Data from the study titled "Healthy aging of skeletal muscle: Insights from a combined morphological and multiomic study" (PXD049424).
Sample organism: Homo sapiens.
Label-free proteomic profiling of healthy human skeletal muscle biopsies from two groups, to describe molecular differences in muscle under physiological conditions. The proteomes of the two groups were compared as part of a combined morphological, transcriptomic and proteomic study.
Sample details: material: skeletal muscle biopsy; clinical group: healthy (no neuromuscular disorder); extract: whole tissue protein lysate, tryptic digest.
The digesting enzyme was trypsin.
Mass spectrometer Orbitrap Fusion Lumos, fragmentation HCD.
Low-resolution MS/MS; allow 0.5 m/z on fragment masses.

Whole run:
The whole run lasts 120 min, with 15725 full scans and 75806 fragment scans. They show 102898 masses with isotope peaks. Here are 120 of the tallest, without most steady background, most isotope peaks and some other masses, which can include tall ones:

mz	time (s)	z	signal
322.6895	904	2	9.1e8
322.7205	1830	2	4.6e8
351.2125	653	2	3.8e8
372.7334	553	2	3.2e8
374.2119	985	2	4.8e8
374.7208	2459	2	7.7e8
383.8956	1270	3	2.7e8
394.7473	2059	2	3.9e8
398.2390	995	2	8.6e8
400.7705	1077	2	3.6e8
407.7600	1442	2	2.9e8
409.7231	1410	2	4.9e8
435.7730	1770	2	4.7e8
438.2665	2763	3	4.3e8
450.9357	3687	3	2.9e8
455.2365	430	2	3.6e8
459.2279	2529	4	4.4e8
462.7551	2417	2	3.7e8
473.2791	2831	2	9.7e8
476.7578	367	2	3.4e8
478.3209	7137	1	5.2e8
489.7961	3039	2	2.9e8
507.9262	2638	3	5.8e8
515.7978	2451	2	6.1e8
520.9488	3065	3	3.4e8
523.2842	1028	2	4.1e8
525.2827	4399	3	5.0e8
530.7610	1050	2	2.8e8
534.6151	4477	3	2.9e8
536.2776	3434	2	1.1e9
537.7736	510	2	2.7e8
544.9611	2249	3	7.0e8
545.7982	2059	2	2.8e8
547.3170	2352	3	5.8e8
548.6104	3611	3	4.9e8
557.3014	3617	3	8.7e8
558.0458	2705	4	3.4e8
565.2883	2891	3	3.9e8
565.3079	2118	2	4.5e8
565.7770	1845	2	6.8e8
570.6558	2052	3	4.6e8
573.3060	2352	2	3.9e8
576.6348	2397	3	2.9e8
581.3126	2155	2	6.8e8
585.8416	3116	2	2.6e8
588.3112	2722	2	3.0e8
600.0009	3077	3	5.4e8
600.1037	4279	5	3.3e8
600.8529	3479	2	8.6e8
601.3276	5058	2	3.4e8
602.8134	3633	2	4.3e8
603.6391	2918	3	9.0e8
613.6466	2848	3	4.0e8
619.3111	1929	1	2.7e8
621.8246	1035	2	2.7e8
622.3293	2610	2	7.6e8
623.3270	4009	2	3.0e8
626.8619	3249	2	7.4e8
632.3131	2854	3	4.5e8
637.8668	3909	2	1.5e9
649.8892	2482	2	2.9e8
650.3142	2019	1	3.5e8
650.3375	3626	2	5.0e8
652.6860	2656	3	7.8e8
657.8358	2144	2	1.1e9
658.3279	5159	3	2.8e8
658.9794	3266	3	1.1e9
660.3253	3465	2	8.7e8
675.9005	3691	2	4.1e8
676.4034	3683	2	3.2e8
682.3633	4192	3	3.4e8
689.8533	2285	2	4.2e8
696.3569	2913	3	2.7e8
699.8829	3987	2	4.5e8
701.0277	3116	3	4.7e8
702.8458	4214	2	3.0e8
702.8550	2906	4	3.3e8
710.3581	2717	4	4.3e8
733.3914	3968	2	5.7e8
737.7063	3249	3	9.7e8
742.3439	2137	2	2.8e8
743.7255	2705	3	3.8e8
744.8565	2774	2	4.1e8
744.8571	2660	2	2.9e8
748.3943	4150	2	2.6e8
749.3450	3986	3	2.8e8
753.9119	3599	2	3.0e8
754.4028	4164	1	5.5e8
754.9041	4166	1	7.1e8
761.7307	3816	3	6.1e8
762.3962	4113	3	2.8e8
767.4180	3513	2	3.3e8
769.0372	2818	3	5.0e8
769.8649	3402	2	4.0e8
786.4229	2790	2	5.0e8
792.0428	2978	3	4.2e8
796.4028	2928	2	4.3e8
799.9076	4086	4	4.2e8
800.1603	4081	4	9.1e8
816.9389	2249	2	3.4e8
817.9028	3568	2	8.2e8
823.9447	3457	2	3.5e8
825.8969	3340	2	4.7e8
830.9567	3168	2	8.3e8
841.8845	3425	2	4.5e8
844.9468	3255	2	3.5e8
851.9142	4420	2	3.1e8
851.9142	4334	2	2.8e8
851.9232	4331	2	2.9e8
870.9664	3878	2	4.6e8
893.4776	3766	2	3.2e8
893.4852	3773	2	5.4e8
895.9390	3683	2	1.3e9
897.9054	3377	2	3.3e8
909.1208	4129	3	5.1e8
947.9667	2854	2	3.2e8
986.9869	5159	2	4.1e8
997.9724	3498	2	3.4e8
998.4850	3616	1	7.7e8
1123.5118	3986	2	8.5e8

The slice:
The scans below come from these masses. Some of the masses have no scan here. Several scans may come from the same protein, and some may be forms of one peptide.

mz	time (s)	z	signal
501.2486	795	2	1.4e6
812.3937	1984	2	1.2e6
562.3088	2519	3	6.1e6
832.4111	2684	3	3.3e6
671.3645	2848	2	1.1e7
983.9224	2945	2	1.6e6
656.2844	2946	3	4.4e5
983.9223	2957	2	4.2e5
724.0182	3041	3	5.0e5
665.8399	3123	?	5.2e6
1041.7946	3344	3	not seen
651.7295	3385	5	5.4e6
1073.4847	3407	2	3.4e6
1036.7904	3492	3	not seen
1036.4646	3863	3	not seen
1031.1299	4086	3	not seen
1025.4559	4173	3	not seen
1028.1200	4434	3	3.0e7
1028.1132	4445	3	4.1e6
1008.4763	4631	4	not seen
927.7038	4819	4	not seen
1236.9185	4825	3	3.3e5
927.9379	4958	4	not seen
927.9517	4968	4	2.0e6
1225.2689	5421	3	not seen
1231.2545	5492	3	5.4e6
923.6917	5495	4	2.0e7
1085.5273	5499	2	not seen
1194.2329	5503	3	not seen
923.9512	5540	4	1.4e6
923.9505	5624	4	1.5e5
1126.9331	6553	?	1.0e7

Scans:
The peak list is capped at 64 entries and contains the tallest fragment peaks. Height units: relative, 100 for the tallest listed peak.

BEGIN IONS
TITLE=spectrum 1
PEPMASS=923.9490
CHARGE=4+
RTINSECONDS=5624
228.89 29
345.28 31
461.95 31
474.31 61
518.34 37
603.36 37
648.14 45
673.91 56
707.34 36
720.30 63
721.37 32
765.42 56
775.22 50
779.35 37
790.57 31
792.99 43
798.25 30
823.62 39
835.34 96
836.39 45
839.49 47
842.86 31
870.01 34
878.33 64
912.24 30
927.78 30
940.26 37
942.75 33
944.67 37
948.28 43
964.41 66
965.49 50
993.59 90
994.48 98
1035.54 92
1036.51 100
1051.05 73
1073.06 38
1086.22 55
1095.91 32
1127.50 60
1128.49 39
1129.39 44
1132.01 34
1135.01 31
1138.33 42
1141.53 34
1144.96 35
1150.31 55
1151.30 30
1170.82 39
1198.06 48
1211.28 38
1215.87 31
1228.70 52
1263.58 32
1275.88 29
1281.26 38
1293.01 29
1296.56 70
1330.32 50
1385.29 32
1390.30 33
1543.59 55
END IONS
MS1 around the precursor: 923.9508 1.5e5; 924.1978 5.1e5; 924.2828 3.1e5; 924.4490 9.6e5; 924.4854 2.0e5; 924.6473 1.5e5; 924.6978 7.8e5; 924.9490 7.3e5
What each peak is: 835.34 -> y7 | 1035.54 -> b8 | 993.59 -> y17^2+ | 964.41 -> y8 | 720.30 -> y6 | 474.31 -> y4 | 1127.50 -> y9 | 1228.70 -> y10 | 775.22 -> b6 | 965.49 -> y8 iso1 | 836.39 -> y7 iso1 | 1128.49 -> y9 iso1 | 518.34 -> b4 or b8^2+ | 1263.58 -> b10 | 721.37 -> y6 iso1 | 461.95 -> b7^2+ | 345.28 -> y3 | 228.89 -> y4-H2O^2+
Putative peptide: KIEFEQFLPMMQAISNNKDQATYEDFVEGLR isolated at M+1
How sure: long shot, 30%
Not ruled out: KIEFEQFLPMMQAISNNKDQ(deam)ATYEDFVEGLR (long shot, 25%); KIEFEQFLPMMQ(deam)AISNNKDQATYEDFVEGLR (long shot, 10%); KIEFEQFLPMMQAISNN(deam)KDQATYEDFVEGLR (long shot, 10%); something else (long shot, 25%)

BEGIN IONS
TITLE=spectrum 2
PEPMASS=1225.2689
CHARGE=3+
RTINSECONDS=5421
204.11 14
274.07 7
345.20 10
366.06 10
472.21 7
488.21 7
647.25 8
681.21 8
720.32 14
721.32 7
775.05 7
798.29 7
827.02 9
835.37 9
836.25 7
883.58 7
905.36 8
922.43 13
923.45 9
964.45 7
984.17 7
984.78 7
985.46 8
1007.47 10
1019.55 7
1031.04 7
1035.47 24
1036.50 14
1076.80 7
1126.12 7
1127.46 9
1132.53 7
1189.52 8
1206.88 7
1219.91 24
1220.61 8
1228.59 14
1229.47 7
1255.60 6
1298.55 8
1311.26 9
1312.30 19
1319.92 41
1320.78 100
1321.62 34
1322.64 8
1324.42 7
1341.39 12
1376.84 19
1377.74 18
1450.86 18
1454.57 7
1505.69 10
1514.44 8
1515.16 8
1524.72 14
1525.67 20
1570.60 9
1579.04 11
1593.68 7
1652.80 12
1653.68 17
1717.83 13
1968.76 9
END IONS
What each peak is: 1319.92 -> y23^2+ | 1035.47 -> b8 | 1376.84 -> y24^2+ | 1036.50 -> b8 iso1 | 720.32 -> y6 | 1228.59 -> y10 | 1524.72 -> y13 | 922.43 -> b7 | 1652.80 -> y14 | 1579.04 -> y27^2+ | 1007.47 -> a8 | 345.20 -> y3 | 1127.46 -> y9 | 923.45 -> b7 iso1 | 835.37 -> y7 | 1311.26 -> y23-H2O^2+ | 827.02 -> y14^2+ | 905.36 -> b7-NH3 | 1514.44 -> y26^2+ | 985.46 -> b25^3+ | 647.25 -> b5 | 1076.80 -> y19^2+ | 721.32 -> y6 iso1 | 1132.53 -> b9 | 1593.68 -> b13 | 964.45 -> y8 | 1229.47 -> y10 iso1
Putative peptide: KIEFEQFLPMMQAISNNKD(-h2o)QATYEDFVEGLR
How sure: very likely, 85%
Not ruled out: something else (long shot, 15%)

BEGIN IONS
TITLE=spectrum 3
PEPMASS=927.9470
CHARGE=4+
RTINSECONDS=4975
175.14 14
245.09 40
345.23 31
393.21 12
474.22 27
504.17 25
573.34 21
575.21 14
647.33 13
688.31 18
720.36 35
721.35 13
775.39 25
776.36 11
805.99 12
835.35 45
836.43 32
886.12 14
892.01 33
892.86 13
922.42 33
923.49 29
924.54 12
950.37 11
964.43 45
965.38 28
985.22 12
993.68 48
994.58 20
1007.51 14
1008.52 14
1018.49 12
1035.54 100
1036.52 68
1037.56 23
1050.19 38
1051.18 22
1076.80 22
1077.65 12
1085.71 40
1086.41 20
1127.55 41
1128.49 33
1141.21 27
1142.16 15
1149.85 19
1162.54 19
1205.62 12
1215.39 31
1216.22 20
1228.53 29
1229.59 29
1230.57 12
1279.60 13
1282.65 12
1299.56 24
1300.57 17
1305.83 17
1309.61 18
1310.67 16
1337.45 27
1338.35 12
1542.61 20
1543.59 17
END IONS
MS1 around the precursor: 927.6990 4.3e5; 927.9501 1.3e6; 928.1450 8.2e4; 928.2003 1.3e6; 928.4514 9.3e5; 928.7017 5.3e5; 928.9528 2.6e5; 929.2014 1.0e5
What each peak is: 1035.54 -> b8 | 1036.52 -> b8 iso1 | 993.68 -> y17^2+ | 835.35 -> y7 | 964.43 -> y8 | 1127.55 -> y9 | 1085.71 -> y19^2+ | 1050.19 -> y18^2+ | 720.36 -> y6 | 892.01 -> y23^3+ | 922.42 -> b7 | 1128.49 -> y9 iso1 | 345.23 -> y3 | 1215.39 -> y21^2+ | 1228.53 -> y10 | 965.38 -> y8 iso1 | 474.22 -> y4 | 1337.45 -> y23^2+ | 775.39 -> b6 | 1299.56 -> y11 | 573.34 -> y5 | 1542.61 -> y13 | 1300.57 -> y11 iso1 | 1543.59 -> y13 iso1 | 1007.51 -> a8 | 175.14 -> y1 | 647.33 -> b5 | 1279.60 -> b10 | 721.35 -> y6 iso1 | 805.99 -> b13^2+ | 1282.65 -> b22-H2O^2+ or y11-NH3 | 1205.62 -> b20^2+ | 1018.49 -> b8-NH3 | 950.37 -> y16^2+ | 776.36 -> b6 iso1
Putative peptide: KIEFEQFLPM(ox)MQ(deam)AISNNKDQATYEDFVEGLR
How sure: long shot, 30%
Not ruled out: KIEFEQFLPM(ox)MQAISN(deam)NKDQATYEDFVEGLR (long shot, 20%); KIEFEQFLPM(ox)MQAISNNKDQ(deam)ATYEDFVEGLR (long shot, 15%); KIEFEQ(deam)FLP(ox)MMQAISNNKDQATYEDFVEGLR (long shot, 10%); something else (long shot, 25%)
The site of the modification is ambiguous.

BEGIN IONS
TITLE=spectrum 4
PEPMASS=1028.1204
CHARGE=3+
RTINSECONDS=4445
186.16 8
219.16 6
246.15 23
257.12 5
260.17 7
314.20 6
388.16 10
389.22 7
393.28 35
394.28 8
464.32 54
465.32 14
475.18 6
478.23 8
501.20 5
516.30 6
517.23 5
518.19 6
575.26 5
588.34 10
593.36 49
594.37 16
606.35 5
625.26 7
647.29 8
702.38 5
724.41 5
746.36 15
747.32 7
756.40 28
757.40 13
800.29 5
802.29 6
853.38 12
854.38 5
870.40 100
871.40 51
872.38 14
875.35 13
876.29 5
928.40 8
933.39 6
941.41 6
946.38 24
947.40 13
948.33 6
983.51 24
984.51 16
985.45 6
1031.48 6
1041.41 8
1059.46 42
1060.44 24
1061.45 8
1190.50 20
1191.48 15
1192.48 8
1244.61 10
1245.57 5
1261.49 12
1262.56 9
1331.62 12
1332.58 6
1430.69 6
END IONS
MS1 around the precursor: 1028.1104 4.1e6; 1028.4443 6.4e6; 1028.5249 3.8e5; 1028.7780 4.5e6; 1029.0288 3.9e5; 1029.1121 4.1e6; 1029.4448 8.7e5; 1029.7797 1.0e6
What each peak is: 870.40 -> y7 | 464.32 -> y4 | 871.40 -> y7 iso1 | 593.36 -> y5 | 1059.46 -> b9 | 393.28 -> y3 | 756.40 -> y6 | 983.51 -> y8 | 1060.44 -> b9 iso1 | 946.38 -> b8 or b17^2+ | 246.15 -> y2 | 1190.50 -> b10 | 594.37 -> y5 iso1 | 984.51 -> y8 iso1 | 1191.48 -> y10 | 746.36 -> b6 | 465.32 -> y4 iso1 | 875.35 -> b7 | 757.40 -> y6 iso1 | 1261.49 -> b11 | 853.38 -> y7-NH3 | 1244.61 -> b11-NH3 | 1262.56 -> b11 iso1 | 1041.41 -> b19-H2O^2+ or b9-H2O | 394.28 -> y3 iso1 | 1192.48 -> y10 iso1 | 647.29 -> b5 | 928.40 -> b8-H2O | 260.17 -> b2 | 747.32 -> b6 iso1 | 1031.48 -> a9 | 518.19 -> b4 | 501.20 -> b4-NH3 | 876.29 -> b7 iso1 | 854.38 -> y7-NH3 iso1 | 575.26 -> y5-H2O
Putative peptide: MKEEEVEALMAGQEDSNGC(triox)INYEAFVK
How sure: very likely, 85%
Not ruled out: something else (long shot, 15%)

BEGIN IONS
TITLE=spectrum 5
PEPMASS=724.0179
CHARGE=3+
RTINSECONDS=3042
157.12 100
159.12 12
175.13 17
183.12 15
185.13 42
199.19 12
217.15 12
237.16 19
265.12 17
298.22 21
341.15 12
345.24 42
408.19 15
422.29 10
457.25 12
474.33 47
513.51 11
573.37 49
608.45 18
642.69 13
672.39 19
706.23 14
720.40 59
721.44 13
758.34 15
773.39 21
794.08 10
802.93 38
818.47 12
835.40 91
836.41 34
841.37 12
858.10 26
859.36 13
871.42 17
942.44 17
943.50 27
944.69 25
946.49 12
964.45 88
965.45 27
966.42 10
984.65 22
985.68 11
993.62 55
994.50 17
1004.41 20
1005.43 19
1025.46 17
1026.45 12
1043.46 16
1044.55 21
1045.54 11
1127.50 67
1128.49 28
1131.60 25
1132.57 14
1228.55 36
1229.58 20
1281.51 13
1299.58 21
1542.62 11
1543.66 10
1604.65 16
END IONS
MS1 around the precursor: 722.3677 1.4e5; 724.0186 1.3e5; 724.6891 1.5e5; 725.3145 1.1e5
Against scan 2, the neutral mass is about 1503.75 Da lighter. Shared peaks include scan 2's y3, y6, y7, y8, y9 and y10.
What each peak is: 157.12 -> a2 or y1-H2O | 835.40 -> y7 | 964.45 -> y8 | 1127.50 -> y9 | 720.40 -> y6 | 993.62 -> y17^2+ | 573.37 -> y5 | 474.33 -> y4 | 185.13 -> b2 | 345.24 -> y3 | 1228.55 -> y10 | 836.41 -> y7 iso1 | 1128.49 -> y9 iso1 | 965.45 -> y8 iso1 | 984.65 -> y17-H2O^2+ | 1299.58 -> y11 | 1229.58 -> y10 iso1 | 1025.46 -> b10-H2O | 871.42 -> b8 | 175.13 -> y1 | 942.44 -> b9 | 1043.46 -> b10 | 721.44 -> y6 iso1 | 1026.45 -> b10-H2O iso1 | 946.49 -> y8-H2O | 457.25 -> y4-NH3 | 818.47 -> y7-NH3 | 1542.62 -> y13 | 1543.66 -> y13 iso1
Putative peptide: AISNNKDQATYEDFVEGLR
How sure: near certain, 99%

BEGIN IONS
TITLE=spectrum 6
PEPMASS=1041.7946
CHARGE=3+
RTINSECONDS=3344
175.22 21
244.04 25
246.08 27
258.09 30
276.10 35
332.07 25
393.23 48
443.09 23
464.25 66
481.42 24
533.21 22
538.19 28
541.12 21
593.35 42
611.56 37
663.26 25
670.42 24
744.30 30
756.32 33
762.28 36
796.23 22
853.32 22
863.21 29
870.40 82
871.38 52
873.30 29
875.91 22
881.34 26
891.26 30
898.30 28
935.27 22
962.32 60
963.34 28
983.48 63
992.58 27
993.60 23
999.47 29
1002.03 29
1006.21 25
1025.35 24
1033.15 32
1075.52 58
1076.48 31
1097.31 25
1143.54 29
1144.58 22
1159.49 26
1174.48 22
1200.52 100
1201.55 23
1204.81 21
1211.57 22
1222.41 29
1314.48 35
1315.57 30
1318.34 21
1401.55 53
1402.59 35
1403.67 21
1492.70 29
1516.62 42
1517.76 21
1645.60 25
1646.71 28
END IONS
Relative to scan 4, this peptide measures about 41.02 Da heavier. Recurring here: scan 4's y2, y3, y4, y5, y6, y7 and y8.
What each peak is: 1200.52 -> y10 | 870.40 -> y7 | 464.25 -> y4 | 983.48 -> y8 | 962.32 -> b8 or b17^2+ | 1075.52 -> b9 | 1401.55 -> y12 | 871.38 -> y7 iso1 | 393.23 -> y3 | 1516.62 -> y13 | 593.35 -> y5 | 762.28 -> b6 | 1402.59 -> y12 iso1 | 276.10 -> b2 | 1314.48 -> y11 | 756.32 -> y6 | 1076.48 -> b9 iso1 | 744.30 -> b6-H2O | 891.26 -> b7 | 258.09 -> b2-H2O | 1315.57 -> y11 iso1 | 873.30 -> b7-H2O | 1143.54 -> y9 | 1222.41 -> b10 | 1646.71 -> y14 iso1 | 538.19 -> b9^2+ | 246.08 -> y2 | 663.26 -> b5 | 1645.60 -> y14 | 332.07 -> b5^2+ | 1025.35 -> y18^2+ | 1201.55 -> y10 iso1 | 1144.58 -> y9 iso1 | 1517.76 -> y13 iso1
Putative peptide: M(ox)KEEEVEALM(ox)AGQEDSNGC(cam)INYEAFVK
How sure: near certain, 99%

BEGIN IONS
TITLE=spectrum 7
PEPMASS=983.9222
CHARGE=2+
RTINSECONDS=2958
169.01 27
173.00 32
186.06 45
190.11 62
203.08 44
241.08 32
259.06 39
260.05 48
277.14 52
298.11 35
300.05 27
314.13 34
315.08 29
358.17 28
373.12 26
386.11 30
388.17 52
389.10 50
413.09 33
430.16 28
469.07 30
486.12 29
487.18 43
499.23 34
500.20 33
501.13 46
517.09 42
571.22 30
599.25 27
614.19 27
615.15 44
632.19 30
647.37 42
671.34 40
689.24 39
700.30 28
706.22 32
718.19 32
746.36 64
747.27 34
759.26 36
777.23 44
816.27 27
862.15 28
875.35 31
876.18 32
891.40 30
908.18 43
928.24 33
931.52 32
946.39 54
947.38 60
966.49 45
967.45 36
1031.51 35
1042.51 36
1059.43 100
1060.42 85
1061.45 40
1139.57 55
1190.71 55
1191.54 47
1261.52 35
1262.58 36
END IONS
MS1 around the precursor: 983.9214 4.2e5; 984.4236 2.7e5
Against scan 4, the neutral mass is about 1115.51 Da lighter. Recurring here: scan 4's b2, b5, b6, b7, b9, b10 and b11.
What each peak is: 1059.43 -> b9 | 1060.42 -> b9 iso1 | 746.36 -> b6 | 190.11 -> y2 | 1190.71 -> b10 | 946.39 -> b8 | 277.14 -> y3 | 260.05 -> b2 | 1191.54 -> b10 iso1 | 501.13 -> b4-NH3 | 777.23 -> y8 | 908.18 -> y9 | 647.37 -> b5 | 1261.52 -> b11 | 747.27 -> b6 iso1 | 706.22 -> y7 | 875.35 -> b7 | 891.40 -> y9-NH3
Putative peptide: MKEEEVEALMAGQEDSNG
How sure: near certain, 99%

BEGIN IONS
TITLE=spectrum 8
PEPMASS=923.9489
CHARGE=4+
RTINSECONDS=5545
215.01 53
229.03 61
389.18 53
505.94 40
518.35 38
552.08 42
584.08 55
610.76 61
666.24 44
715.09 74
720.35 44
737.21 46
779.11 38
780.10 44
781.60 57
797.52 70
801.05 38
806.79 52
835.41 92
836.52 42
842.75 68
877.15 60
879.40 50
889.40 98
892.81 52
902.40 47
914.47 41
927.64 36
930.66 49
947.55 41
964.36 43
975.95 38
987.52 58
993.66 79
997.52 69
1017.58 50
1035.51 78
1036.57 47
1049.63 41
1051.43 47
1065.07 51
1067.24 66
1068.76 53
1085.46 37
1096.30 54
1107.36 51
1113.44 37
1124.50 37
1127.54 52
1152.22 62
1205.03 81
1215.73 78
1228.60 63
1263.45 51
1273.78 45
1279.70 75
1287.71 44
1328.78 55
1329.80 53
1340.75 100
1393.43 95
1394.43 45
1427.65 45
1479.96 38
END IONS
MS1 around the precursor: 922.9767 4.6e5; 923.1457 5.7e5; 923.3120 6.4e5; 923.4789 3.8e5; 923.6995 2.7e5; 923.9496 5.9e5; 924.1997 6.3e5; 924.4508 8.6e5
What each peak is: 835.41 -> y7 | 993.66 -> y17^2+ | 1035.51 -> b8 | 797.52 -> b13^2+ | 1228.60 -> y10 | 1127.54 -> y9 | 892.81 -> y15^2+ | 1036.57 -> b8 iso1 | 1427.65 -> y12 | 720.35 -> y6 | 964.36 -> y8 | 836.52 -> y7 iso1 | 518.35 -> b4 or b8^2+ | 1085.46 -> y19^2+
Putative peptide: KIEFEQFLPMMQAISNNKDQATYEDFVEGLR isolated at M+1
How sure: likely, 80%
Not ruled out: something else (long shot, 20%)

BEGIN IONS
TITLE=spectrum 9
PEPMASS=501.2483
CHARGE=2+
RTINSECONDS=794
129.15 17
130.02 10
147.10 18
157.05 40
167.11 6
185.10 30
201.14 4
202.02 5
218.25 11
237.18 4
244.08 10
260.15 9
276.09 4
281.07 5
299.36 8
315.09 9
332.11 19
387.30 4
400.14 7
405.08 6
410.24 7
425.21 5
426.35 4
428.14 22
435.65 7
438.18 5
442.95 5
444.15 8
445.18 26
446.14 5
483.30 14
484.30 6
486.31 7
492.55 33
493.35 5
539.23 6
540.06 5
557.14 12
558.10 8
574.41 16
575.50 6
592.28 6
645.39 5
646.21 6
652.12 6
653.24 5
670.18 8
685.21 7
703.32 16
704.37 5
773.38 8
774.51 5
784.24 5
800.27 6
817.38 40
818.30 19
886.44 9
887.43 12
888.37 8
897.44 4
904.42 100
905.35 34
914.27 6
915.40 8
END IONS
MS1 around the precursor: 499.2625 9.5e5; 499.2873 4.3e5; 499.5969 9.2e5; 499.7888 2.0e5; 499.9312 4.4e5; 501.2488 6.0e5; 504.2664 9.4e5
What each peak is: 904.42 -> y8 | 817.38 -> y7 | 157.05 -> a2 | 905.35 -> y8 iso1 | 492.55 -> precursor-H2O^2+ | 185.10 -> b2 | 445.18 -> y4 | 428.14 -> b4 | 818.30 -> y7 iso1 | 332.11 -> y3 | 147.10 -> y1 | 129.15 -> y1-H2O | 574.41 -> y5 | 703.32 -> y6 | 887.43 -> y8-NH3 | 557.14 -> b5 | 218.25 -> y2 | 315.09 -> y3-NH3 | 886.44 -> y8-H2O | 888.37 -> y8-NH3 iso1 | 670.18 -> b6 | 410.24 -> b4-H2O | 800.27 -> y7-NH3 | 167.11 -> b2-H2O | 539.23 -> b5-H2O | 575.50 -> y5 iso1 | 446.14 -> y4 iso1 | 281.07 -> b3-H2O | 784.24 -> b7 | 704.37 -> y6 iso1 | 201.14 -> y2-NH3
Putative peptide: PSNEELNAK
How sure: near certain, 99%

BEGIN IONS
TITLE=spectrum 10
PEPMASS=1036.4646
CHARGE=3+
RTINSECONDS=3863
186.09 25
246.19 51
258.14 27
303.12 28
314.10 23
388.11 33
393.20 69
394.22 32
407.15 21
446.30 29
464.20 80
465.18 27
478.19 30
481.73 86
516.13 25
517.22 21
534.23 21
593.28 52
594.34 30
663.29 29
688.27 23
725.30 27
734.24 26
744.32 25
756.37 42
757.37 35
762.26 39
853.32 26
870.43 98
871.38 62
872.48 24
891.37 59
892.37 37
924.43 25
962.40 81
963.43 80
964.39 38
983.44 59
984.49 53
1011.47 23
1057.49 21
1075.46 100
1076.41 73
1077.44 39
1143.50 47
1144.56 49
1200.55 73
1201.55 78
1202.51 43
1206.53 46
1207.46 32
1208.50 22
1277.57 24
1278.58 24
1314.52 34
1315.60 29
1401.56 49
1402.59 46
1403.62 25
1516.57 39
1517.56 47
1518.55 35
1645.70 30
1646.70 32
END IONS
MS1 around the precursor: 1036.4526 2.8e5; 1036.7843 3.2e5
Relative to scan 6, this peptide measures about 15.99 Da lighter. Shared peaks include that scan's y7, y8, y9, y10, y11, y12, y13 and y14. Moved by the same mass: scan 6's b10 to 1206.53.
What each peak is: 1075.46 -> b9 | 870.43 -> y7 | 481.73 -> b8^2+ | 962.40 -> b8 | 464.20 -> y4 | 1076.41 -> b9 iso1 | 1200.55 -> y10 | 393.20 -> y3 | 871.38 -> y7 iso1 | 891.37 -> b7 | 983.44 -> y8 | 593.28 -> y5 | 246.19 -> y2 | 1401.56 -> y12 | 1143.50 -> y9 | 1402.59 -> y12 iso1 | 1206.53 -> b10 | 756.37 -> y6 | 1516.57 -> y13 | 762.26 -> b6 | 892.37 -> b7 iso1 | 1314.52 -> y11 | 388.11 -> b3-NH3 | 1207.46 -> b10 iso1 | 1646.70 -> y14 iso1 | 1645.70 -> y14 | 1315.60 -> y11 iso1 | 446.30 -> b7^2+ or y4-H2O | 663.29 -> b5 | 465.18 -> y4 iso1 | 258.14 -> b2-H2O | 734.24 -> a6 | 516.13 -> b4-H2O | 744.32 -> b6-H2O | 1277.57 -> b11 | 1278.58 -> b11 iso1 | 1057.49 -> b9-H2O | 534.23 -> b4
Putative peptide: M(ox)KEEEVEALMAGQEDSNGC(cam)INYEAFVK
How sure: near certain, 99%

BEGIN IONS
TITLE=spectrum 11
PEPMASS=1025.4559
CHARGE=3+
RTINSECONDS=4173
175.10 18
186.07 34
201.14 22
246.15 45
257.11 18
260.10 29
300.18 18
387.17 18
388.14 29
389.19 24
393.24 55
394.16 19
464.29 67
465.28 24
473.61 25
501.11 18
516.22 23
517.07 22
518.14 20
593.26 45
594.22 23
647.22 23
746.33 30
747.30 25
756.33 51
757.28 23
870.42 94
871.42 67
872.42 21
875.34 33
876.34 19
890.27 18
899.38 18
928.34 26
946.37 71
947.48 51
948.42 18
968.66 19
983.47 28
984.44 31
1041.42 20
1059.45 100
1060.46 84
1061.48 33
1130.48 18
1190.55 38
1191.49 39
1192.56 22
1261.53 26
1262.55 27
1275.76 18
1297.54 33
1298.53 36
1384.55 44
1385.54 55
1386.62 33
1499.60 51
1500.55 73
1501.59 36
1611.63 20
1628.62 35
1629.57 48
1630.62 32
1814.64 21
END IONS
Compared with scan 4, this peptide measures about 7.99 Da lighter. Shared peaks include that scan's b11, y2, y3, y4, y5, y6, y7 and y8.
What each peak is: 1059.45 -> b9 | 870.42 -> y7 | 1060.46 -> b9 iso1 | 946.37 -> b8 | 871.42 -> y7 iso1 | 464.29 -> y4 | 393.24 -> y3 | 756.33 -> y6 | 947.48 -> b8 iso1 | 1499.60 -> y13 | 246.15 -> y2 | 593.26 -> y5 | 1384.55 -> y12 | 1190.55 -> b10 | 1628.62 -> y14 | 1297.54 -> y11 | 875.34 -> b7 | 746.33 -> b6 | 260.10 -> b2 | 983.47 -> y8 | 1261.53 -> b11 | 928.34 -> b8-H2O | 473.61 -> b8^2+ | 465.28 -> y4 iso1 | 757.28 -> y6 iso1 | 594.22 -> y5 iso1 | 647.22 -> b5 | 1611.63 -> y14-NH3 | 1041.42 -> b9-H2O | 876.34 -> b7 iso1 | 394.16 -> y3 iso1 | 501.11 -> b4-NH3
Putative peptide: MKEEEVEALMAGQEDSN(-nh3)GC(cam)INYEAFVK
How sure: likely, 70%
Not ruled out: something else (long shot, 30%)

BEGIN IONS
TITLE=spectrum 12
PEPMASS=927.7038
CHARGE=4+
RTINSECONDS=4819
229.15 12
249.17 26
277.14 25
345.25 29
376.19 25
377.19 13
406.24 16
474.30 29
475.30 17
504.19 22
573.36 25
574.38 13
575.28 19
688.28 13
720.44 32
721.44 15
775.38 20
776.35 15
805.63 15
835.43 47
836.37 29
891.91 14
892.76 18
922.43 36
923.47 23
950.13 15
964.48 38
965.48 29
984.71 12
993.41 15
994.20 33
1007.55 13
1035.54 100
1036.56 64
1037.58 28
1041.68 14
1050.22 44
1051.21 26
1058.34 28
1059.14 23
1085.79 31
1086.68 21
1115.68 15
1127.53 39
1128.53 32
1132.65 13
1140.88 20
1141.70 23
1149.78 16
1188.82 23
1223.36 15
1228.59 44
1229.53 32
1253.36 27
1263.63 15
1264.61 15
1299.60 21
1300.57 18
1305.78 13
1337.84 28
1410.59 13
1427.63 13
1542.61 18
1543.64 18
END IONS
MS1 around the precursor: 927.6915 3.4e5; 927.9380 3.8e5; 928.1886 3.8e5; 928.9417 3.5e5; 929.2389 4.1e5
Relative to scan 2, this peptide measures about 34.00 Da heavier. Recurring here: that scan's b8, b9, y3, y6, y7, y8, y9 and y10.
What each peak is: 1035.54 -> b8 | 1036.56 -> b8 iso1 | 835.43 -> y7 | 1050.22 -> y18^2+ | 1228.59 -> y10 | 1127.53 -> y9 | 964.48 -> y8 | 922.43 -> b7 | 1128.53 -> y9 iso1 | 1229.53 -> y10 iso1 | 720.44 -> y6 | 1085.79 -> y19^2+ | 965.48 -> y8 iso1 | 345.25 -> y3 | 474.30 -> y4 | 836.37 -> y7 iso1 | 573.36 -> y5 | 923.47 -> b7 iso1 | 1299.60 -> y11 | 775.38 -> b6 | 1542.61 -> y13 | 1300.57 -> y11 iso1 | 1543.64 -> y13 iso1 | 1149.78 -> y20^2+ | 993.41 -> y17^2+ | 805.63 -> b13^2+ | 721.44 -> y6 iso1 | 1263.63 -> b10 | 1264.61 -> b10 iso1 | 950.13 -> y16^2+ | 1115.68 -> b9-NH3 | 1223.36 -> y21^2+ | 891.91 -> y23^3+ | 1132.65 -> b9 | 1410.59 -> b11 or y12-NH3 | 1007.55 -> a8 | 1427.63 -> y12
Putative peptide: KIEFEQFLPMM(ox)QAISNNKDQATYEDFVEGLR
How sure: likely, 80%
Not ruled out: KIEFEQFLPM(ox)MQAISNNKDQATYEDFVEGLR (long shot, 10%)
The site of the modification is ambiguous.

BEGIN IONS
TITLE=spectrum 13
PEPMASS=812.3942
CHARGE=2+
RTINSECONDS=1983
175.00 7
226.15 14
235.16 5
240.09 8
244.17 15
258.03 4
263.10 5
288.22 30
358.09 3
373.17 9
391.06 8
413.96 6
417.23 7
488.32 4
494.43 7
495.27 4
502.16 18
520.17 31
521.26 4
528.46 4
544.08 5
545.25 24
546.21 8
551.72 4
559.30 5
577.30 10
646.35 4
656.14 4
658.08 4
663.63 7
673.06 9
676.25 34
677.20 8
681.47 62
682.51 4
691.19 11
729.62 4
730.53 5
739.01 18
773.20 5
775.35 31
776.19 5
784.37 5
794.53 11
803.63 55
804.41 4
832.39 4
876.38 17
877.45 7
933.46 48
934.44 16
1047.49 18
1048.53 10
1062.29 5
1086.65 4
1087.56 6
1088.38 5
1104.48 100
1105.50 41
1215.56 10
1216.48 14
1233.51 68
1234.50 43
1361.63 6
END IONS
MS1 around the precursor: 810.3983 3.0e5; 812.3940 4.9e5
What each peak is: 1104.48 -> y11 | 1233.51 -> y12 | 681.47 -> y13^2+ | 803.63 -> precursor-H2O^2+ | 933.46 -> y9 | 1234.50 -> y12 iso1 | 1105.50 -> y11 iso1 | 676.25 -> y6 | 520.17 -> b4 | 775.35 -> y7 | 288.22 -> y2 | 545.25 -> y5 | 1047.49 -> y10 | 502.16 -> b4-H2O | 739.01 -> y14^2+ | 876.38 -> y8 | 934.44 -> y9 iso1 | 1216.48 -> y12-NH3 | 691.19 -> b6 | 577.30 -> b5 | 1215.56 -> y12-H2O | 1048.53 -> y10 iso1 | 373.17 -> b3-H2O | 677.20 -> y6 iso1 | 391.06 -> b3 | 546.21 -> y5 iso1 | 877.45 -> y8 iso1 | 175.00 -> y1 | 417.23 -> y3 | 1361.63 -> y13 | 776.19 -> y7 iso1 | 559.30 -> b5-H2O | 263.10 -> b2 | 235.16 -> a2 | 488.32 -> y4 | 832.39 -> b8-NH3 | 521.26 -> b4 iso1
Putative peptide: FDKEGNGTVMGAELR
How sure: very likely, 90%
Not ruled out: FDKEGNGTVMGAEIR (long shot, 10%)
I/L variants: identical fragment masses.

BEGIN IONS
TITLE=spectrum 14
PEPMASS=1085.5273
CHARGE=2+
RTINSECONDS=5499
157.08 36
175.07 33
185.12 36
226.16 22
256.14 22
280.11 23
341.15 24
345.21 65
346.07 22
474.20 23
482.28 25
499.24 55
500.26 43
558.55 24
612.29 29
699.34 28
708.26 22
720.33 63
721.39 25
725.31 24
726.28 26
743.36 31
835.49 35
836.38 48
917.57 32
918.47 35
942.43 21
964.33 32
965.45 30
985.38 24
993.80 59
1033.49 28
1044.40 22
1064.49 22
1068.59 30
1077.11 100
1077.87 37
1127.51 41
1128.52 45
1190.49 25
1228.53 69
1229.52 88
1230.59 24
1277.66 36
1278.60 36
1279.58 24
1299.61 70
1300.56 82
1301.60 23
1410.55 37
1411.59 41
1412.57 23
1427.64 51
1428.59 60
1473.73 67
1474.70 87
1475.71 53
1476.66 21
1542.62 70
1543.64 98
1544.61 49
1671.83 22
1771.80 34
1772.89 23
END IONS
Same neutral mass as scan 5, at another charge, but 41 min later. The peaks in common include scan 5's y4, y6, y7, y8, y9, y10, y11 and y13.
What each peak is: 1542.62 -> y13 | 1299.61 -> y11 | 1228.53 -> y10 | 345.21 -> y3 | 720.33 -> y6 | 1427.64 -> y12 | 836.38 -> y14^2+ | 1127.51 -> y9 | 157.08 -> a2 or y1-H2O | 185.12 -> b2 | 835.49 -> y7 | 175.07 -> y1 | 964.33 -> y8 | 743.36 -> b7 | 726.28 -> b7-NH3 | 721.39 -> y6 iso1 | 482.28 -> b5-H2O | 725.31 -> b7-H2O | 474.20 -> y4 | 942.43 -> b9
Putative peptide: AISNNKDQATYEDFVEGLR
How sure: near certain, 99%

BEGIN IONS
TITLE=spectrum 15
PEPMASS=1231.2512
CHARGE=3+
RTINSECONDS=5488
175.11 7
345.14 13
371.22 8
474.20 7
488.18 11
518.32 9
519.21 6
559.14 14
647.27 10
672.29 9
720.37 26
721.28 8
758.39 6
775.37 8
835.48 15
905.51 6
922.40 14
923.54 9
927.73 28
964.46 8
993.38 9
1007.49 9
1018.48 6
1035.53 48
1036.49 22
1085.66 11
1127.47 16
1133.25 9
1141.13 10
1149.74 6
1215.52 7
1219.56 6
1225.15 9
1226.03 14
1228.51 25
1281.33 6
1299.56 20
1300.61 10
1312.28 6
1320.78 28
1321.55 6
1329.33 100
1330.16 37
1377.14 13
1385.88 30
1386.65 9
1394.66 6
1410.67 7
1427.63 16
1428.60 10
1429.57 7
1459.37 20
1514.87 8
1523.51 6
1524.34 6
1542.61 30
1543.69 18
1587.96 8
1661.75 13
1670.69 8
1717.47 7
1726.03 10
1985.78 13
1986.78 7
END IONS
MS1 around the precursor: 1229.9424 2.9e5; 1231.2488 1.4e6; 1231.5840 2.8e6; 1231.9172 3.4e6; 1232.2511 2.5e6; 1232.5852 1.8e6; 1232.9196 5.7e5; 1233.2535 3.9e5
Against scan 2, this peptide measures about 17.95 Da heavier. Recurring here: scan 2's b7, b8, y3, y6, y7, y8, y9 and y10. Moved by the same mass, divided by the ion's charge: scan 2's y13 to 1542.61, y14 to 1670.69, y19^2+ to 1085.66, y23^2+ to 1329.33, y24^2+ to 1385.88.
What each peak is: 1329.33 -> y23^2+ | 1035.53 -> b8 | 1385.88 -> y24^2+ | 1542.61 -> y13 | 720.37 -> y6 | 1228.51 -> y10 | 1036.49 -> b8 iso1 | 1299.56 -> y11 | 1459.37 -> y25^2+ | 1543.69 -> y13 iso1 | 1127.47 -> y9 | 1427.63 -> y12 | 835.48 -> y7 | 922.40 -> b7 | 1661.75 -> y28^2+ | 345.14 -> y3 | 1377.14 -> y24-NH3^2+ or y24-H2O^2+ | 1985.78 -> y17 | 1085.66 -> y19^2+ | 1300.61 -> y11 iso1 | 1726.03 -> y29^2+ | 647.27 -> b5 | 1428.60 -> y12 iso1 | 1225.15 -> precursor-H2O^3+ | 1133.25 -> b19^2+ | 993.38 -> y17^2+ | 518.32 -> b4 or b8^2+ | 923.54 -> b7 iso1 | 1007.49 -> a8 | 775.37 -> b6 | 371.22 -> b3 | 721.28 -> y6 iso1 | 1587.96 -> y27^2+ | 964.46 -> y8 | 1670.69 -> y14 | 1986.78 -> y17 iso1 | 474.20 -> y4 | 1215.52 -> y21^2+ | 175.11 -> y1 | 1410.67 -> y12-NH3 | 1394.66 -> b11 | 1149.74 -> y20^2+ | 1018.48 -> b8-NH3 | 758.39 -> b6-NH3 | 1523.51 -> y26^2+ | 905.51 -> b7-NH3
Putative peptide: KIEFEQFLPMMQAISNNKDQATYEDFVEGLR
How sure: very likely, 90%

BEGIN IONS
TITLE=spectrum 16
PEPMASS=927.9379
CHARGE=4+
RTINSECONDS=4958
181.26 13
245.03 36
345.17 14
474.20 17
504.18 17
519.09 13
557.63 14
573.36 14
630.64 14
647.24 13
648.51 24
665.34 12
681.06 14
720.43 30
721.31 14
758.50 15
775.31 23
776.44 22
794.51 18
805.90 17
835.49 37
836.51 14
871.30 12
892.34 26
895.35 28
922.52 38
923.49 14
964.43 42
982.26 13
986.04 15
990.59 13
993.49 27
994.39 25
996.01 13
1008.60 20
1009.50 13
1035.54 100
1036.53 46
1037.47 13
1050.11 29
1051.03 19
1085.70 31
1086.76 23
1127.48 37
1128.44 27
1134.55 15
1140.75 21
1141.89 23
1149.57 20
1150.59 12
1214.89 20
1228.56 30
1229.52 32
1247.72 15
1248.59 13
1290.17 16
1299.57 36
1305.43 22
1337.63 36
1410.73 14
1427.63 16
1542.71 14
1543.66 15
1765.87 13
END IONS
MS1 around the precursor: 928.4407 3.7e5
What each peak is: 1035.54 -> b8 | 1036.53 -> b8 iso1 | 964.43 -> y8 | 922.52 -> b7 | 835.49 -> y7 | 1127.48 -> y9 | 1299.57 -> y11 | 1337.63 -> y23^2+ | 1085.70 -> y19^2+ | 1228.56 -> y10 | 720.43 -> y6 | 1050.11 -> y18^2+ | 993.49 -> y17^2+ | 1128.44 -> y9 iso1 | 775.31 -> b6 | 474.20 -> y4 | 805.90 -> b13^2+ | 1427.63 -> y12 | 1543.66 -> y13 iso1 | 721.31 -> y6 iso1 | 923.49 -> b7 iso1 | 1542.71 -> y13 | 1410.73 -> b11 | 345.17 -> y3 | 836.51 -> y7 iso1 | 573.36 -> y5 | 647.24 -> b5
Putative peptide: KIEFEQFLPM(ox)MQ(deam)AISNNKDQATYEDFVEGLR
How sure: long shot, 35%
Not ruled out: KIEFEQ(deam)FLPM(ox)MQAISNNKDQATYEDFVEGLR (long shot, 30%); KIEFEQFLPM(ox)MQAISNNKDQATYEDFVEGLR isolated at M+1 (long shot, 5%); something else (long shot, 30%)

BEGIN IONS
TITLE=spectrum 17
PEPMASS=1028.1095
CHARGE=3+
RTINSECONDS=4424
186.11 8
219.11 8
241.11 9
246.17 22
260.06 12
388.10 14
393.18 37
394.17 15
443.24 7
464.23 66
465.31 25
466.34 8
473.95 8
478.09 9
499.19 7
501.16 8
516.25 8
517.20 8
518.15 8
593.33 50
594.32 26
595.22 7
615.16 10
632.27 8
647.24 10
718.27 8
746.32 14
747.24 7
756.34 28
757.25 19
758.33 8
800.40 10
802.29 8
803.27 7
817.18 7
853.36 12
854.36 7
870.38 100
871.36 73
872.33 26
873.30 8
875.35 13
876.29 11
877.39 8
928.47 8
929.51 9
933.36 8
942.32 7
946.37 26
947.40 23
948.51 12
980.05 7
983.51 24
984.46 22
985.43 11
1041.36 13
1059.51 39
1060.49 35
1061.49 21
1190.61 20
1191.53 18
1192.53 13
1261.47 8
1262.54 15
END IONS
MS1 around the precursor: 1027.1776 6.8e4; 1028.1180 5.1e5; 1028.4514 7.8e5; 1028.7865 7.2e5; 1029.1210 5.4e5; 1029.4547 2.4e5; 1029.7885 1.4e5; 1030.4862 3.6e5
Same precursor as scan 4 and at about the same time. Recurring here: scan 4's y2, y3, y4, y5, y6, y7, y8 and y10.
What each peak is: 870.38 -> y7 | 464.23 -> y4 | 593.33 -> y5 | 1059.51 -> b9 | 393.18 -> y3 | 756.34 -> y6 | 594.32 -> y5 iso1 | 946.37 -> b8 or b17^2+ | 465.31 -> y4 iso1 | 983.51 -> y8 | 246.17 -> y2 | 1190.61 -> b10 | 1191.53 -> y10 | 746.32 -> b6 | 1192.53 -> y10 iso1 | 875.35 -> b7 | 853.36 -> y7-NH3 | 260.06 -> b2 or b4^2+ | 647.24 -> b5 | 928.47 -> b8-H2O | 473.95 -> b8^2+ | 518.15 -> b4 | 1261.47 -> b11 | 501.16 -> b4-NH3 | 854.36 -> y7-NH3 iso1 | 747.24 -> b6 iso1
Putative peptide: MKEEEVEALMAGQEDSNGC(triox)INYEAFVK
How sure: very likely, 85%
Not ruled out: something else (long shot, 15%)

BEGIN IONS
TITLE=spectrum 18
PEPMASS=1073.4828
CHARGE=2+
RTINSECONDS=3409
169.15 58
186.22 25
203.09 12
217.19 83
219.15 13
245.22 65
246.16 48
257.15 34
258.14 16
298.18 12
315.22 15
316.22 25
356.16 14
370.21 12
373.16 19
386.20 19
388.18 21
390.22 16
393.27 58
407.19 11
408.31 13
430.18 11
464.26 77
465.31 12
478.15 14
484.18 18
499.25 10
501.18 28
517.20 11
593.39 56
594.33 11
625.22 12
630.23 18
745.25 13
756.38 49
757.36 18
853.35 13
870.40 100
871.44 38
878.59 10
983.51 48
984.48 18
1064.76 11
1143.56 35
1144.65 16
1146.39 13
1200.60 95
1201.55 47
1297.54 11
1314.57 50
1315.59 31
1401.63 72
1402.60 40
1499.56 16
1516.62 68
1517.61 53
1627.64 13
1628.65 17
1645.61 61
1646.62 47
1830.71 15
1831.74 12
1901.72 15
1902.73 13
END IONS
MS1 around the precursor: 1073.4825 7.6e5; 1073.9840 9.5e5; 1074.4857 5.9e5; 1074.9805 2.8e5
Relative to scan 17, this peptide measures about 936.36 Da lighter. Recurring here: scan 17's y3, y4, y5, y6, y7 and y8.
What each peak is: 870.40 -> y7 | 1200.60 -> y10 | 217.19 -> a2 | 464.26 -> y4 | 1401.63 -> y12 | 1516.62 -> y13 | 245.22 -> b2 | 1645.61 -> y14 | 393.27 -> y3 | 593.39 -> y5 | 1517.61 -> y13 iso1 | 1314.57 -> y11 | 756.38 -> y6 | 983.51 -> y8 | 1201.55 -> y10 iso1 | 1646.62 -> y14 iso1 | 1402.60 -> y12 iso1 | 871.44 -> y7 iso1 | 1143.56 -> y9 | 1315.59 -> y11 iso1 | 501.18 -> b5 | 316.22 -> b3 | 373.16 -> b4 | 984.48 -> y8 iso1 | 757.36 -> y6 iso1 | 630.23 -> b6 | 484.18 -> b5-NH3 | 1628.65 -> y14-NH3 | 1499.56 -> y13-NH3 | 1144.65 -> y9 iso1 | 1830.71 -> y16 | 1901.72 -> y17 | 356.16 -> b4-NH3 | 1902.73 -> y17 iso1 | 1627.64 -> y14-H2O | 853.35 -> y7-NH3 | 745.25 -> b7 | 1146.39 -> b11-NH3 | 298.18 -> b3-H2O | 1831.74 -> y16 iso1 | 465.31 -> y4 iso1 | 1297.54 -> y11-NH3 | 1064.76 -> precursor-H2O^2+ | 594.33 -> y5 iso1 | 878.59 -> y15-H2O^2+
Putative peptide: LMAGQEDSNGC(cam)INYEAFVK
How sure: near certain, 99%

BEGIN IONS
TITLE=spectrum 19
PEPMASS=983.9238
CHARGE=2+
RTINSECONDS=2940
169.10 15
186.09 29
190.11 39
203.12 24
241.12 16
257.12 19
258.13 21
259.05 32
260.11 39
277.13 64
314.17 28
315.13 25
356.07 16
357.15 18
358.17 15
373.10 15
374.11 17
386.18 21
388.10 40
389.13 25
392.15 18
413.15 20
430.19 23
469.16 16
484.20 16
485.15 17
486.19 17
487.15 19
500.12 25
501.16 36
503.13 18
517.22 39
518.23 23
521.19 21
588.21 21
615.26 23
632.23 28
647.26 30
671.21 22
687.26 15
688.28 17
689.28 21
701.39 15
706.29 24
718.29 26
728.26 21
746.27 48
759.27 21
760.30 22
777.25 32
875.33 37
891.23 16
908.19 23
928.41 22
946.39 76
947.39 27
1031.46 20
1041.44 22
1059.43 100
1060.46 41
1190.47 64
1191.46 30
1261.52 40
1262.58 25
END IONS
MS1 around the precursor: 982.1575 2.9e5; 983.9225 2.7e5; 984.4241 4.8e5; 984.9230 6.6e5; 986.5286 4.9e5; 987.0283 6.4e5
The same precursor as scan 7 and at about the same time. The peaks in common include scan 7's b9, b10, b11, y2, y3, y7, y8 and y9.
What each peak is: 1059.43 -> b9 | 946.39 -> b8 | 1190.47 -> b10 | 277.13 -> y3 | 746.27 -> b6 | 1060.46 -> b9 iso1 | 1261.52 -> b11 | 260.11 -> b2 | 190.11 -> y2 | 875.33 -> b7 | 501.16 -> b4-NH3 | 777.25 -> y8 | 259.05 -> y3-H2O | 1191.46 -> b10 iso1 | 647.26 -> b5 | 947.39 -> b8 iso1 | 718.29 -> a6 | 500.12 -> b4-H2O | 1262.58 -> b11 iso1 | 389.13 -> b3 | 706.29 -> y7 | 518.23 -> b4 | 908.19 -> y9 | 928.41 -> b8-H2O | 1041.44 -> b9-H2O | 759.27 -> y8-H2O | 728.26 -> b6-H2O | 521.19 -> y5 | 1031.46 -> a9 | 503.13 -> y5-H2O | 392.15 -> y4 | 374.11 -> y4-H2O | 891.23 -> y9-NH3
Putative peptide: MKEEEVEALMAGQEDSNG
How sure: near certain, 99%

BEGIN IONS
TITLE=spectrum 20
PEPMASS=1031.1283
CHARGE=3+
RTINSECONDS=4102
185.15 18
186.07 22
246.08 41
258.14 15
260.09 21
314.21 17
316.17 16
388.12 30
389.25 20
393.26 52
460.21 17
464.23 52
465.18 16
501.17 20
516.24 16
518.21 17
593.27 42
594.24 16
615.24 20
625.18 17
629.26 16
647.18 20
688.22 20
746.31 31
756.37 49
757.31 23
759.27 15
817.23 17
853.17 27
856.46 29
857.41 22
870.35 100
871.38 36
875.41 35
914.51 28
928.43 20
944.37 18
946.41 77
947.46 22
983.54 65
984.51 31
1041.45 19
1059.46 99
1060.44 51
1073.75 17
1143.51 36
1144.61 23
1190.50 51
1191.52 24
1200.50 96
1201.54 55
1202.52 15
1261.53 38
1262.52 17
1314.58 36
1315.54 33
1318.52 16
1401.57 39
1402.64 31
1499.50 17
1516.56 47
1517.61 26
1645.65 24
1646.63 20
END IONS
Against scan 4, the neutral mass is about 9.02 Da heavier. The peaks in common include scan 4's b11, y2, y3, y4, y5, y6, y7 and y8. Moved by the same mass: that scan's y10 to 1200.50.
What each peak is: 870.35 -> y7 | 1059.46 -> b9 | 1200.50 -> y10 | 946.41 -> b8 or b17^2+ | 983.54 -> y8 | 1201.54 -> y10 iso1 | 393.26 -> y3 | 464.23 -> y4 | 1060.44 -> b9 iso1 | 1190.50 -> b10 | 756.37 -> y6 | 1516.56 -> y13 | 593.27 -> y5 | 246.08 -> y2 | 1401.57 -> y12 | 1261.53 -> b11 | 871.38 -> y7 iso1 | 1314.58 -> y11 | 1143.51 -> y9 | 875.41 -> b7 | 1315.54 -> y11 iso1 | 746.31 -> b6 | 1402.64 -> y12 iso1 | 984.51 -> y8 iso1 | 1517.61 -> y13 iso1 | 1645.65 -> y14 | 1191.52 -> b10 iso1 | 757.31 -> y6 iso1 | 1144.61 -> y9 iso1 | 260.09 -> b2 | 647.18 -> b5 | 1646.63 -> y14 iso1 | 501.17 -> b4-NH3 | 928.43 -> b8-H2O | 1041.45 -> b9-H2O | 1262.52 -> b11 iso1 | 518.21 -> b4 | 1073.75 -> y19^2+ | 465.18 -> y4 iso1 | 1318.52 -> b12 | 594.24 -> y5 iso1 | 629.26 -> b5-H2O | 759.27 -> y13^2+
Putative peptide: MKEEEVEALMAGQEDSNGC(cam)INYEAFVK
How sure: near certain, 99%

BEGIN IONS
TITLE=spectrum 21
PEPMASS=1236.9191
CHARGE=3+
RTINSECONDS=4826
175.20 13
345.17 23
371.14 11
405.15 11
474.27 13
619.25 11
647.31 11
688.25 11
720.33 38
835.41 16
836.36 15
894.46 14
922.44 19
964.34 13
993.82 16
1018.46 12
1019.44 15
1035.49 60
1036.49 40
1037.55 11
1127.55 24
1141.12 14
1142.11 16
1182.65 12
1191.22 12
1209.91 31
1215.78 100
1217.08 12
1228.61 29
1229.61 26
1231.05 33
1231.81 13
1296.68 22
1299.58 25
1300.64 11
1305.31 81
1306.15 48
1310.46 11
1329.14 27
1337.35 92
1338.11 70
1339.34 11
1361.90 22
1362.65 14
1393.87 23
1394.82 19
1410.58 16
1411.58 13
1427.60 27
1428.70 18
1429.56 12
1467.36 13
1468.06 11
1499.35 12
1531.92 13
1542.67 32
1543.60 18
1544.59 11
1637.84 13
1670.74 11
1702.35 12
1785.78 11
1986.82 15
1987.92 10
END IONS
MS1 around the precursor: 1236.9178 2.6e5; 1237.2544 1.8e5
What each peak is: 1215.78 -> y21^2+ | 1337.35 -> y23^2+ | 1035.49 -> b8 | 1036.49 -> b8 iso1 | 720.33 -> y6 | 1231.05 -> precursor-H2O^3+ | 1228.61 -> y10 | 1229.61 -> y10 iso1 | 1299.58 -> y11 | 1127.55 -> y9 | 345.17 -> y3 | 922.44 -> b7 | 1543.60 -> y13 | 993.82 -> y17^2+ | 1410.58 -> b11 or y12-H2O | 835.41 -> y7 | 1019.44 -> b17^2+ | 1986.82 -> y17 | 894.46 -> a7 | 1141.12 -> b19^2+ or y20-H2O^2+ | 175.20 -> y1 | 1531.92 -> y26^2+ | 964.34 -> y8 | 474.27 -> y4 | 1018.46 -> b8-NH3 | 1702.35 -> b29-H2O^2+ | 647.31 -> b5 | 371.14 -> b3 | 1300.64 -> y11 iso1 | 1785.78 -> y15 | 1544.59 -> y13 iso1 | 1468.06 -> y25^2+ | 1987.92 -> y17 iso1
Putative peptide: KIEFEQFLPM(ox)MQAISNNKDQ(deam)ATYEDFVEGLR
How sure: toss-up, 40%
Not ruled out: KIEFEQFLPMM(ox)QAISNNKDQ(deam)ATYEDFVEGLR (long shot, 20%); KIEFEQFLP(ox)MMQAISNNKDQ(deam)ATYEDFVEGLR (long shot, 20%); KIEFEQFLPM(ox)MQAISNN(deam)KDQATYEDFVEGLR (long shot, 10%)
The site of the modification is ambiguous.

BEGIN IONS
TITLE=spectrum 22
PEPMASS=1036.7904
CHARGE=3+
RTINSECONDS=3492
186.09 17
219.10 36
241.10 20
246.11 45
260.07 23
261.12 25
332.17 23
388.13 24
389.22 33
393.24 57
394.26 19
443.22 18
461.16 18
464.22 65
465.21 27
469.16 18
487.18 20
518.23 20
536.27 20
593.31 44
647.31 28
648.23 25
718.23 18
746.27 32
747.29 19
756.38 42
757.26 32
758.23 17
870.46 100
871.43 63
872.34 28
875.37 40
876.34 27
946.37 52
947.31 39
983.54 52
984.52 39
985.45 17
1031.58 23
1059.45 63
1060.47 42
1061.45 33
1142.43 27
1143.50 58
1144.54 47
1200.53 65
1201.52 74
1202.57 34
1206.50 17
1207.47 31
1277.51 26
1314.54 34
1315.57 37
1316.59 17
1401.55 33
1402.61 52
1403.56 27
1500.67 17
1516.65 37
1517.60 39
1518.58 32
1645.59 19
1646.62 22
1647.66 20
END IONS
Against scan 10, this peptide measures about 0.98 Da heavier. The peaks in common include that scan's y2, y3, y4, y5, y6, y7, y9 and y10.
What each peak is: 870.46 -> y7 | 1200.53 -> y10 | 464.22 -> y4 | 871.43 -> y7 iso1 | 1059.45 -> b9 | 1143.50 -> y9 | 393.24 -> y3 | 983.54 -> y8 or b18^2+ | 946.37 -> b8 | 1402.61 -> y12 | 1144.54 -> y9 iso1 | 246.11 -> y2 | 593.31 -> y5 | 1060.47 -> b9 iso1 | 756.38 -> y6 | 875.37 -> b7 | 1517.60 -> y13 | 947.31 -> b8 iso1 | 1315.57 -> y11 | 389.22 -> b3 | 1518.58 -> y13 iso1 | 746.27 -> b6 | 647.31 -> b5 | 876.34 -> b7 iso1 | 465.21 -> y4 iso1 | 1403.56 -> y12 iso1 | 1277.51 -> b11 | 260.07 -> b2 | 1646.62 -> y14 | 1647.66 -> y14 iso1 | 518.23 -> b4 | 747.29 -> b6 iso1 | 394.26 -> y3 iso1 | 718.23 -> a6 | 1206.50 -> b10
Putative peptide: MKEEEVEALM(ox)AGQEDSN(deam)GC(cam)INYEAFVK
How sure: likely, 65%
Not ruled out: MKEEEVEALM(ox)AGQEDSNGC(cam)IN(deam)YEAFVK (long shot, 15%); MKEEEVEALM(ox)AGQEDSNGC(cam)INYEAFVK isolated at M+1 (long shot, 15%)

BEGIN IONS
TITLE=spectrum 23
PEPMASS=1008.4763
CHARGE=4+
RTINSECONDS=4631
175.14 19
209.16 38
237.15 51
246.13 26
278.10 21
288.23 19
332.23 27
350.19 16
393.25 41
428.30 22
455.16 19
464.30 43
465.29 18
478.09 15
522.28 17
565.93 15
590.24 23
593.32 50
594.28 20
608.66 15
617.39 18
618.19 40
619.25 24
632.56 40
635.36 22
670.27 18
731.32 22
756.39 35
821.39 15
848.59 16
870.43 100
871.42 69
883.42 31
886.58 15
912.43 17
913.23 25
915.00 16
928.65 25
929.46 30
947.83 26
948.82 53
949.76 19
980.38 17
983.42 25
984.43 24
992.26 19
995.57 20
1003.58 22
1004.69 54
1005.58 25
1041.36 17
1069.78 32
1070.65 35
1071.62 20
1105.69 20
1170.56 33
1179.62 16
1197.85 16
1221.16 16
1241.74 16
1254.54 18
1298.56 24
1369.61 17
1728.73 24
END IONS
Relative to scan 4, this peptide measures about 948.54 Da heavier. The peaks in common include scan 4's y2, y3, y4, y5, y6, y7 and y8.
What each peak is: 870.43 -> y7 | 871.42 -> y7 iso1 | 1004.69 -> b18^2+ | 237.15 -> b2 | 593.32 -> y5 | 464.30 -> y4 | 393.25 -> y3 | 209.16 -> a2 | 756.39 -> y6 | 1170.56 -> y31^3+ | 1069.78 -> b19^2+ | 332.23 -> b3-H2O | 947.83 -> b26^3+ or b17^2+ | 246.13 -> y2 | 983.42 -> y8 | 1298.56 -> y35^3+ | 635.36 -> b6 | 594.28 -> y5 iso1 | 995.57 -> b18-H2O^2+ | 1105.69 -> b20^2+ | 465.29 -> y4 iso1 | 617.39 -> b6-H2O | 670.27 -> b18^3+ | 522.28 -> b5 | 912.43 -> b16^2+ | 350.19 -> b3 | 821.39 -> b8
Putative peptide: HVLATLGEKMKEEEVEALMAGQEDSNGC(triox)INYEAFVK
How sure: likely, 80%
Not ruled out: something else (long shot, 20%)

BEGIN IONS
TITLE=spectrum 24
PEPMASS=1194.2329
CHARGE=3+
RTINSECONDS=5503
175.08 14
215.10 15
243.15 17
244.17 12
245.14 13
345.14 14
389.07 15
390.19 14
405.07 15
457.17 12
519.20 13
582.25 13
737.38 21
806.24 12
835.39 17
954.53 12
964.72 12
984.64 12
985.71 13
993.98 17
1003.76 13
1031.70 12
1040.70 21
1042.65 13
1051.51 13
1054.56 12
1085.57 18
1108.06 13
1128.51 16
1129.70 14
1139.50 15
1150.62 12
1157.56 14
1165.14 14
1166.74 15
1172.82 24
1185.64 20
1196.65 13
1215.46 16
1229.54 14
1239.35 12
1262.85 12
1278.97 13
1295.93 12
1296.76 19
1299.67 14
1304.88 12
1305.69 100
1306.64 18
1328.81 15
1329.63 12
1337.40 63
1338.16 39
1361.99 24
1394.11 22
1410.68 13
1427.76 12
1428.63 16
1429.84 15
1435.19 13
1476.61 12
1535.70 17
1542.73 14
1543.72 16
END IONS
What each peak is: 1337.40 -> y23^2+ | 1394.11 -> y24^2+ | 1085.57 -> y19^2+ | 243.15 -> b2 | 835.39 -> y7 | 1543.72 -> y13 iso1 | 1215.46 -> y21^2+ | 215.10 -> a2 | 175.08 -> y1 | 1542.73 -> y13 | 1299.67 -> y11 | 345.14 -> y3 | 519.20 -> b4 | 1410.68 -> b11 | 1427.76 -> y12 | 964.72 -> y8 | 984.64 -> y17-H2O^2+ | 457.17 -> y4-NH3
Putative peptide: IEFEQFLPM(ox)MQAISNNKDQATYEDFVEGLR isolated at M+1
How sure: toss-up, 50%
Not ruled out: IEFEQFLPM(ox)MQAISNNKDQ(deam)ATYEDFVEGLR (long shot, 10%); IEFEQFLPM(ox)MQAISNN(deam)KDQATYEDFVEGLR (long shot, 5%); IEFEQFLPM(ox)MQAISN(deam)NKDQATYEDFVEGLR (long shot, 5%); something else (long shot, 30%)

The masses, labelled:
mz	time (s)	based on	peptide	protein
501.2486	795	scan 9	PSNEELNAK	MYL1
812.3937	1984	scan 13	FDKEGNGTVMGAELR	MYL1 (or a close relative)
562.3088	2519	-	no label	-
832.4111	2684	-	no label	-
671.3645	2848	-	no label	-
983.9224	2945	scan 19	MKEEEVEALMAGQEDSNG	MYL1
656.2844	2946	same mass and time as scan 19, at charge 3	MKEEEVEALMAGQEDSNG	MYL1
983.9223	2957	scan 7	MKEEEVEALMAGQEDSNG	MYL1
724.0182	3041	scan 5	AISNNKDQATYEDFVEGLR	MYL1
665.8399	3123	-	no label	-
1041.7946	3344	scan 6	M(ox)KEEEVEALM(ox)AGQEDSNGC(cam)INYEAFVK	MYL1
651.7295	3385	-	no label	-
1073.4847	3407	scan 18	LMAGQEDSNGC(cam)INYEAFVK	MYL1 (or a close relative)
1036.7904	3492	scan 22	MKEEEVEALM(ox)AGQEDSN(deam)GC(cam)INYEAFVK (modification uncertain)	MYL1
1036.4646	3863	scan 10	M(ox)KEEEVEALMAGQEDSNGC(cam)INYEAFVK	MYL1
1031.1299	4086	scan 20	MKEEEVEALMAGQEDSNGC(cam)INYEAFVK	MYL1
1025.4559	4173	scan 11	MKEEEVEALMAGQEDSN(-nh3)GC(cam)INYEAFVK (uncertain)	MYL1, if the peptide is right
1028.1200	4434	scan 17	MKEEEVEALMAGQEDSNGC(triox)INYEAFVK	MYL1
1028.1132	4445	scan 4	MKEEEVEALMAGQEDSNGC(triox)INYEAFVK	MYL1
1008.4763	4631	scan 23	HVLATLGEKMKEEEVEALMAGQEDSNGC(triox)INYEAFVK (uncertain)	MYL1, if the peptide is right
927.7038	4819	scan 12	KIEFEQFLPMM(ox)QAISNNKDQATYEDFVEGLR (site uncertain)	MYL1
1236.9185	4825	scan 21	KIEFEQFLPM(ox)MQAISNNKDQ(deam)ATYEDFVEGLR (site uncertain)	MYL1
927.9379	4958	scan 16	KIEFEQFLPM(ox)MQ(deam)AISNNKDQATYEDFVEGLR (only a guess)	MYL1, if the peptide is right
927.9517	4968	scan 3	KIEFEQFLPM(ox)MQ(deam)AISNNKDQATYEDFVEGLR (only a guess)	MYL1, if the peptide is right
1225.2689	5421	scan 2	KIEFEQFLPMMQAISNNKD(-h2o)QATYEDFVEGLR	MYL1
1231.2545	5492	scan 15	KIEFEQFLPMMQAISNNKDQATYEDFVEGLR	MYL1
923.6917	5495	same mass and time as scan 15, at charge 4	KIEFEQFLPMMQAISNNKDQATYEDFVEGLR	MYL1
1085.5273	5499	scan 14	AISNNKDQATYEDFVEGLR	MYL1
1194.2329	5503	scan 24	IEFEQFLPM(ox)MQAISNNKDQATYEDFVEGLR isolated at M+1 (uncertain)	MYL1, if the peptide is right
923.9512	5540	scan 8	KIEFEQFLPMMQAISNNKDQATYEDFVEGLR isolated at M+1 (uncertain)	MYL1, if the peptide is right
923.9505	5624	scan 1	KIEFEQFLPMMQAISNNKDQATYEDFVEGLR isolated at M+1 (only a guess)	MYL1, if the peptide is right
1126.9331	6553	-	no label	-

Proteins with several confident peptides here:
- Scans 2, 4, 5, 6, 7, 9, 10, 12, 13, 14, 15, 17, 18, 19, 20, 21 and 22: 7 peptides of Myosin light chain 1/3, skeletal muscle isoform (MYL1, P05976). These scans cover residues 98-137, 139-153 and 163-189 of its 194 residues. 2 of the peptides could also come from a close relative. Scans 1, 3, 8, 11, 16, 23 and 24 may belong here too.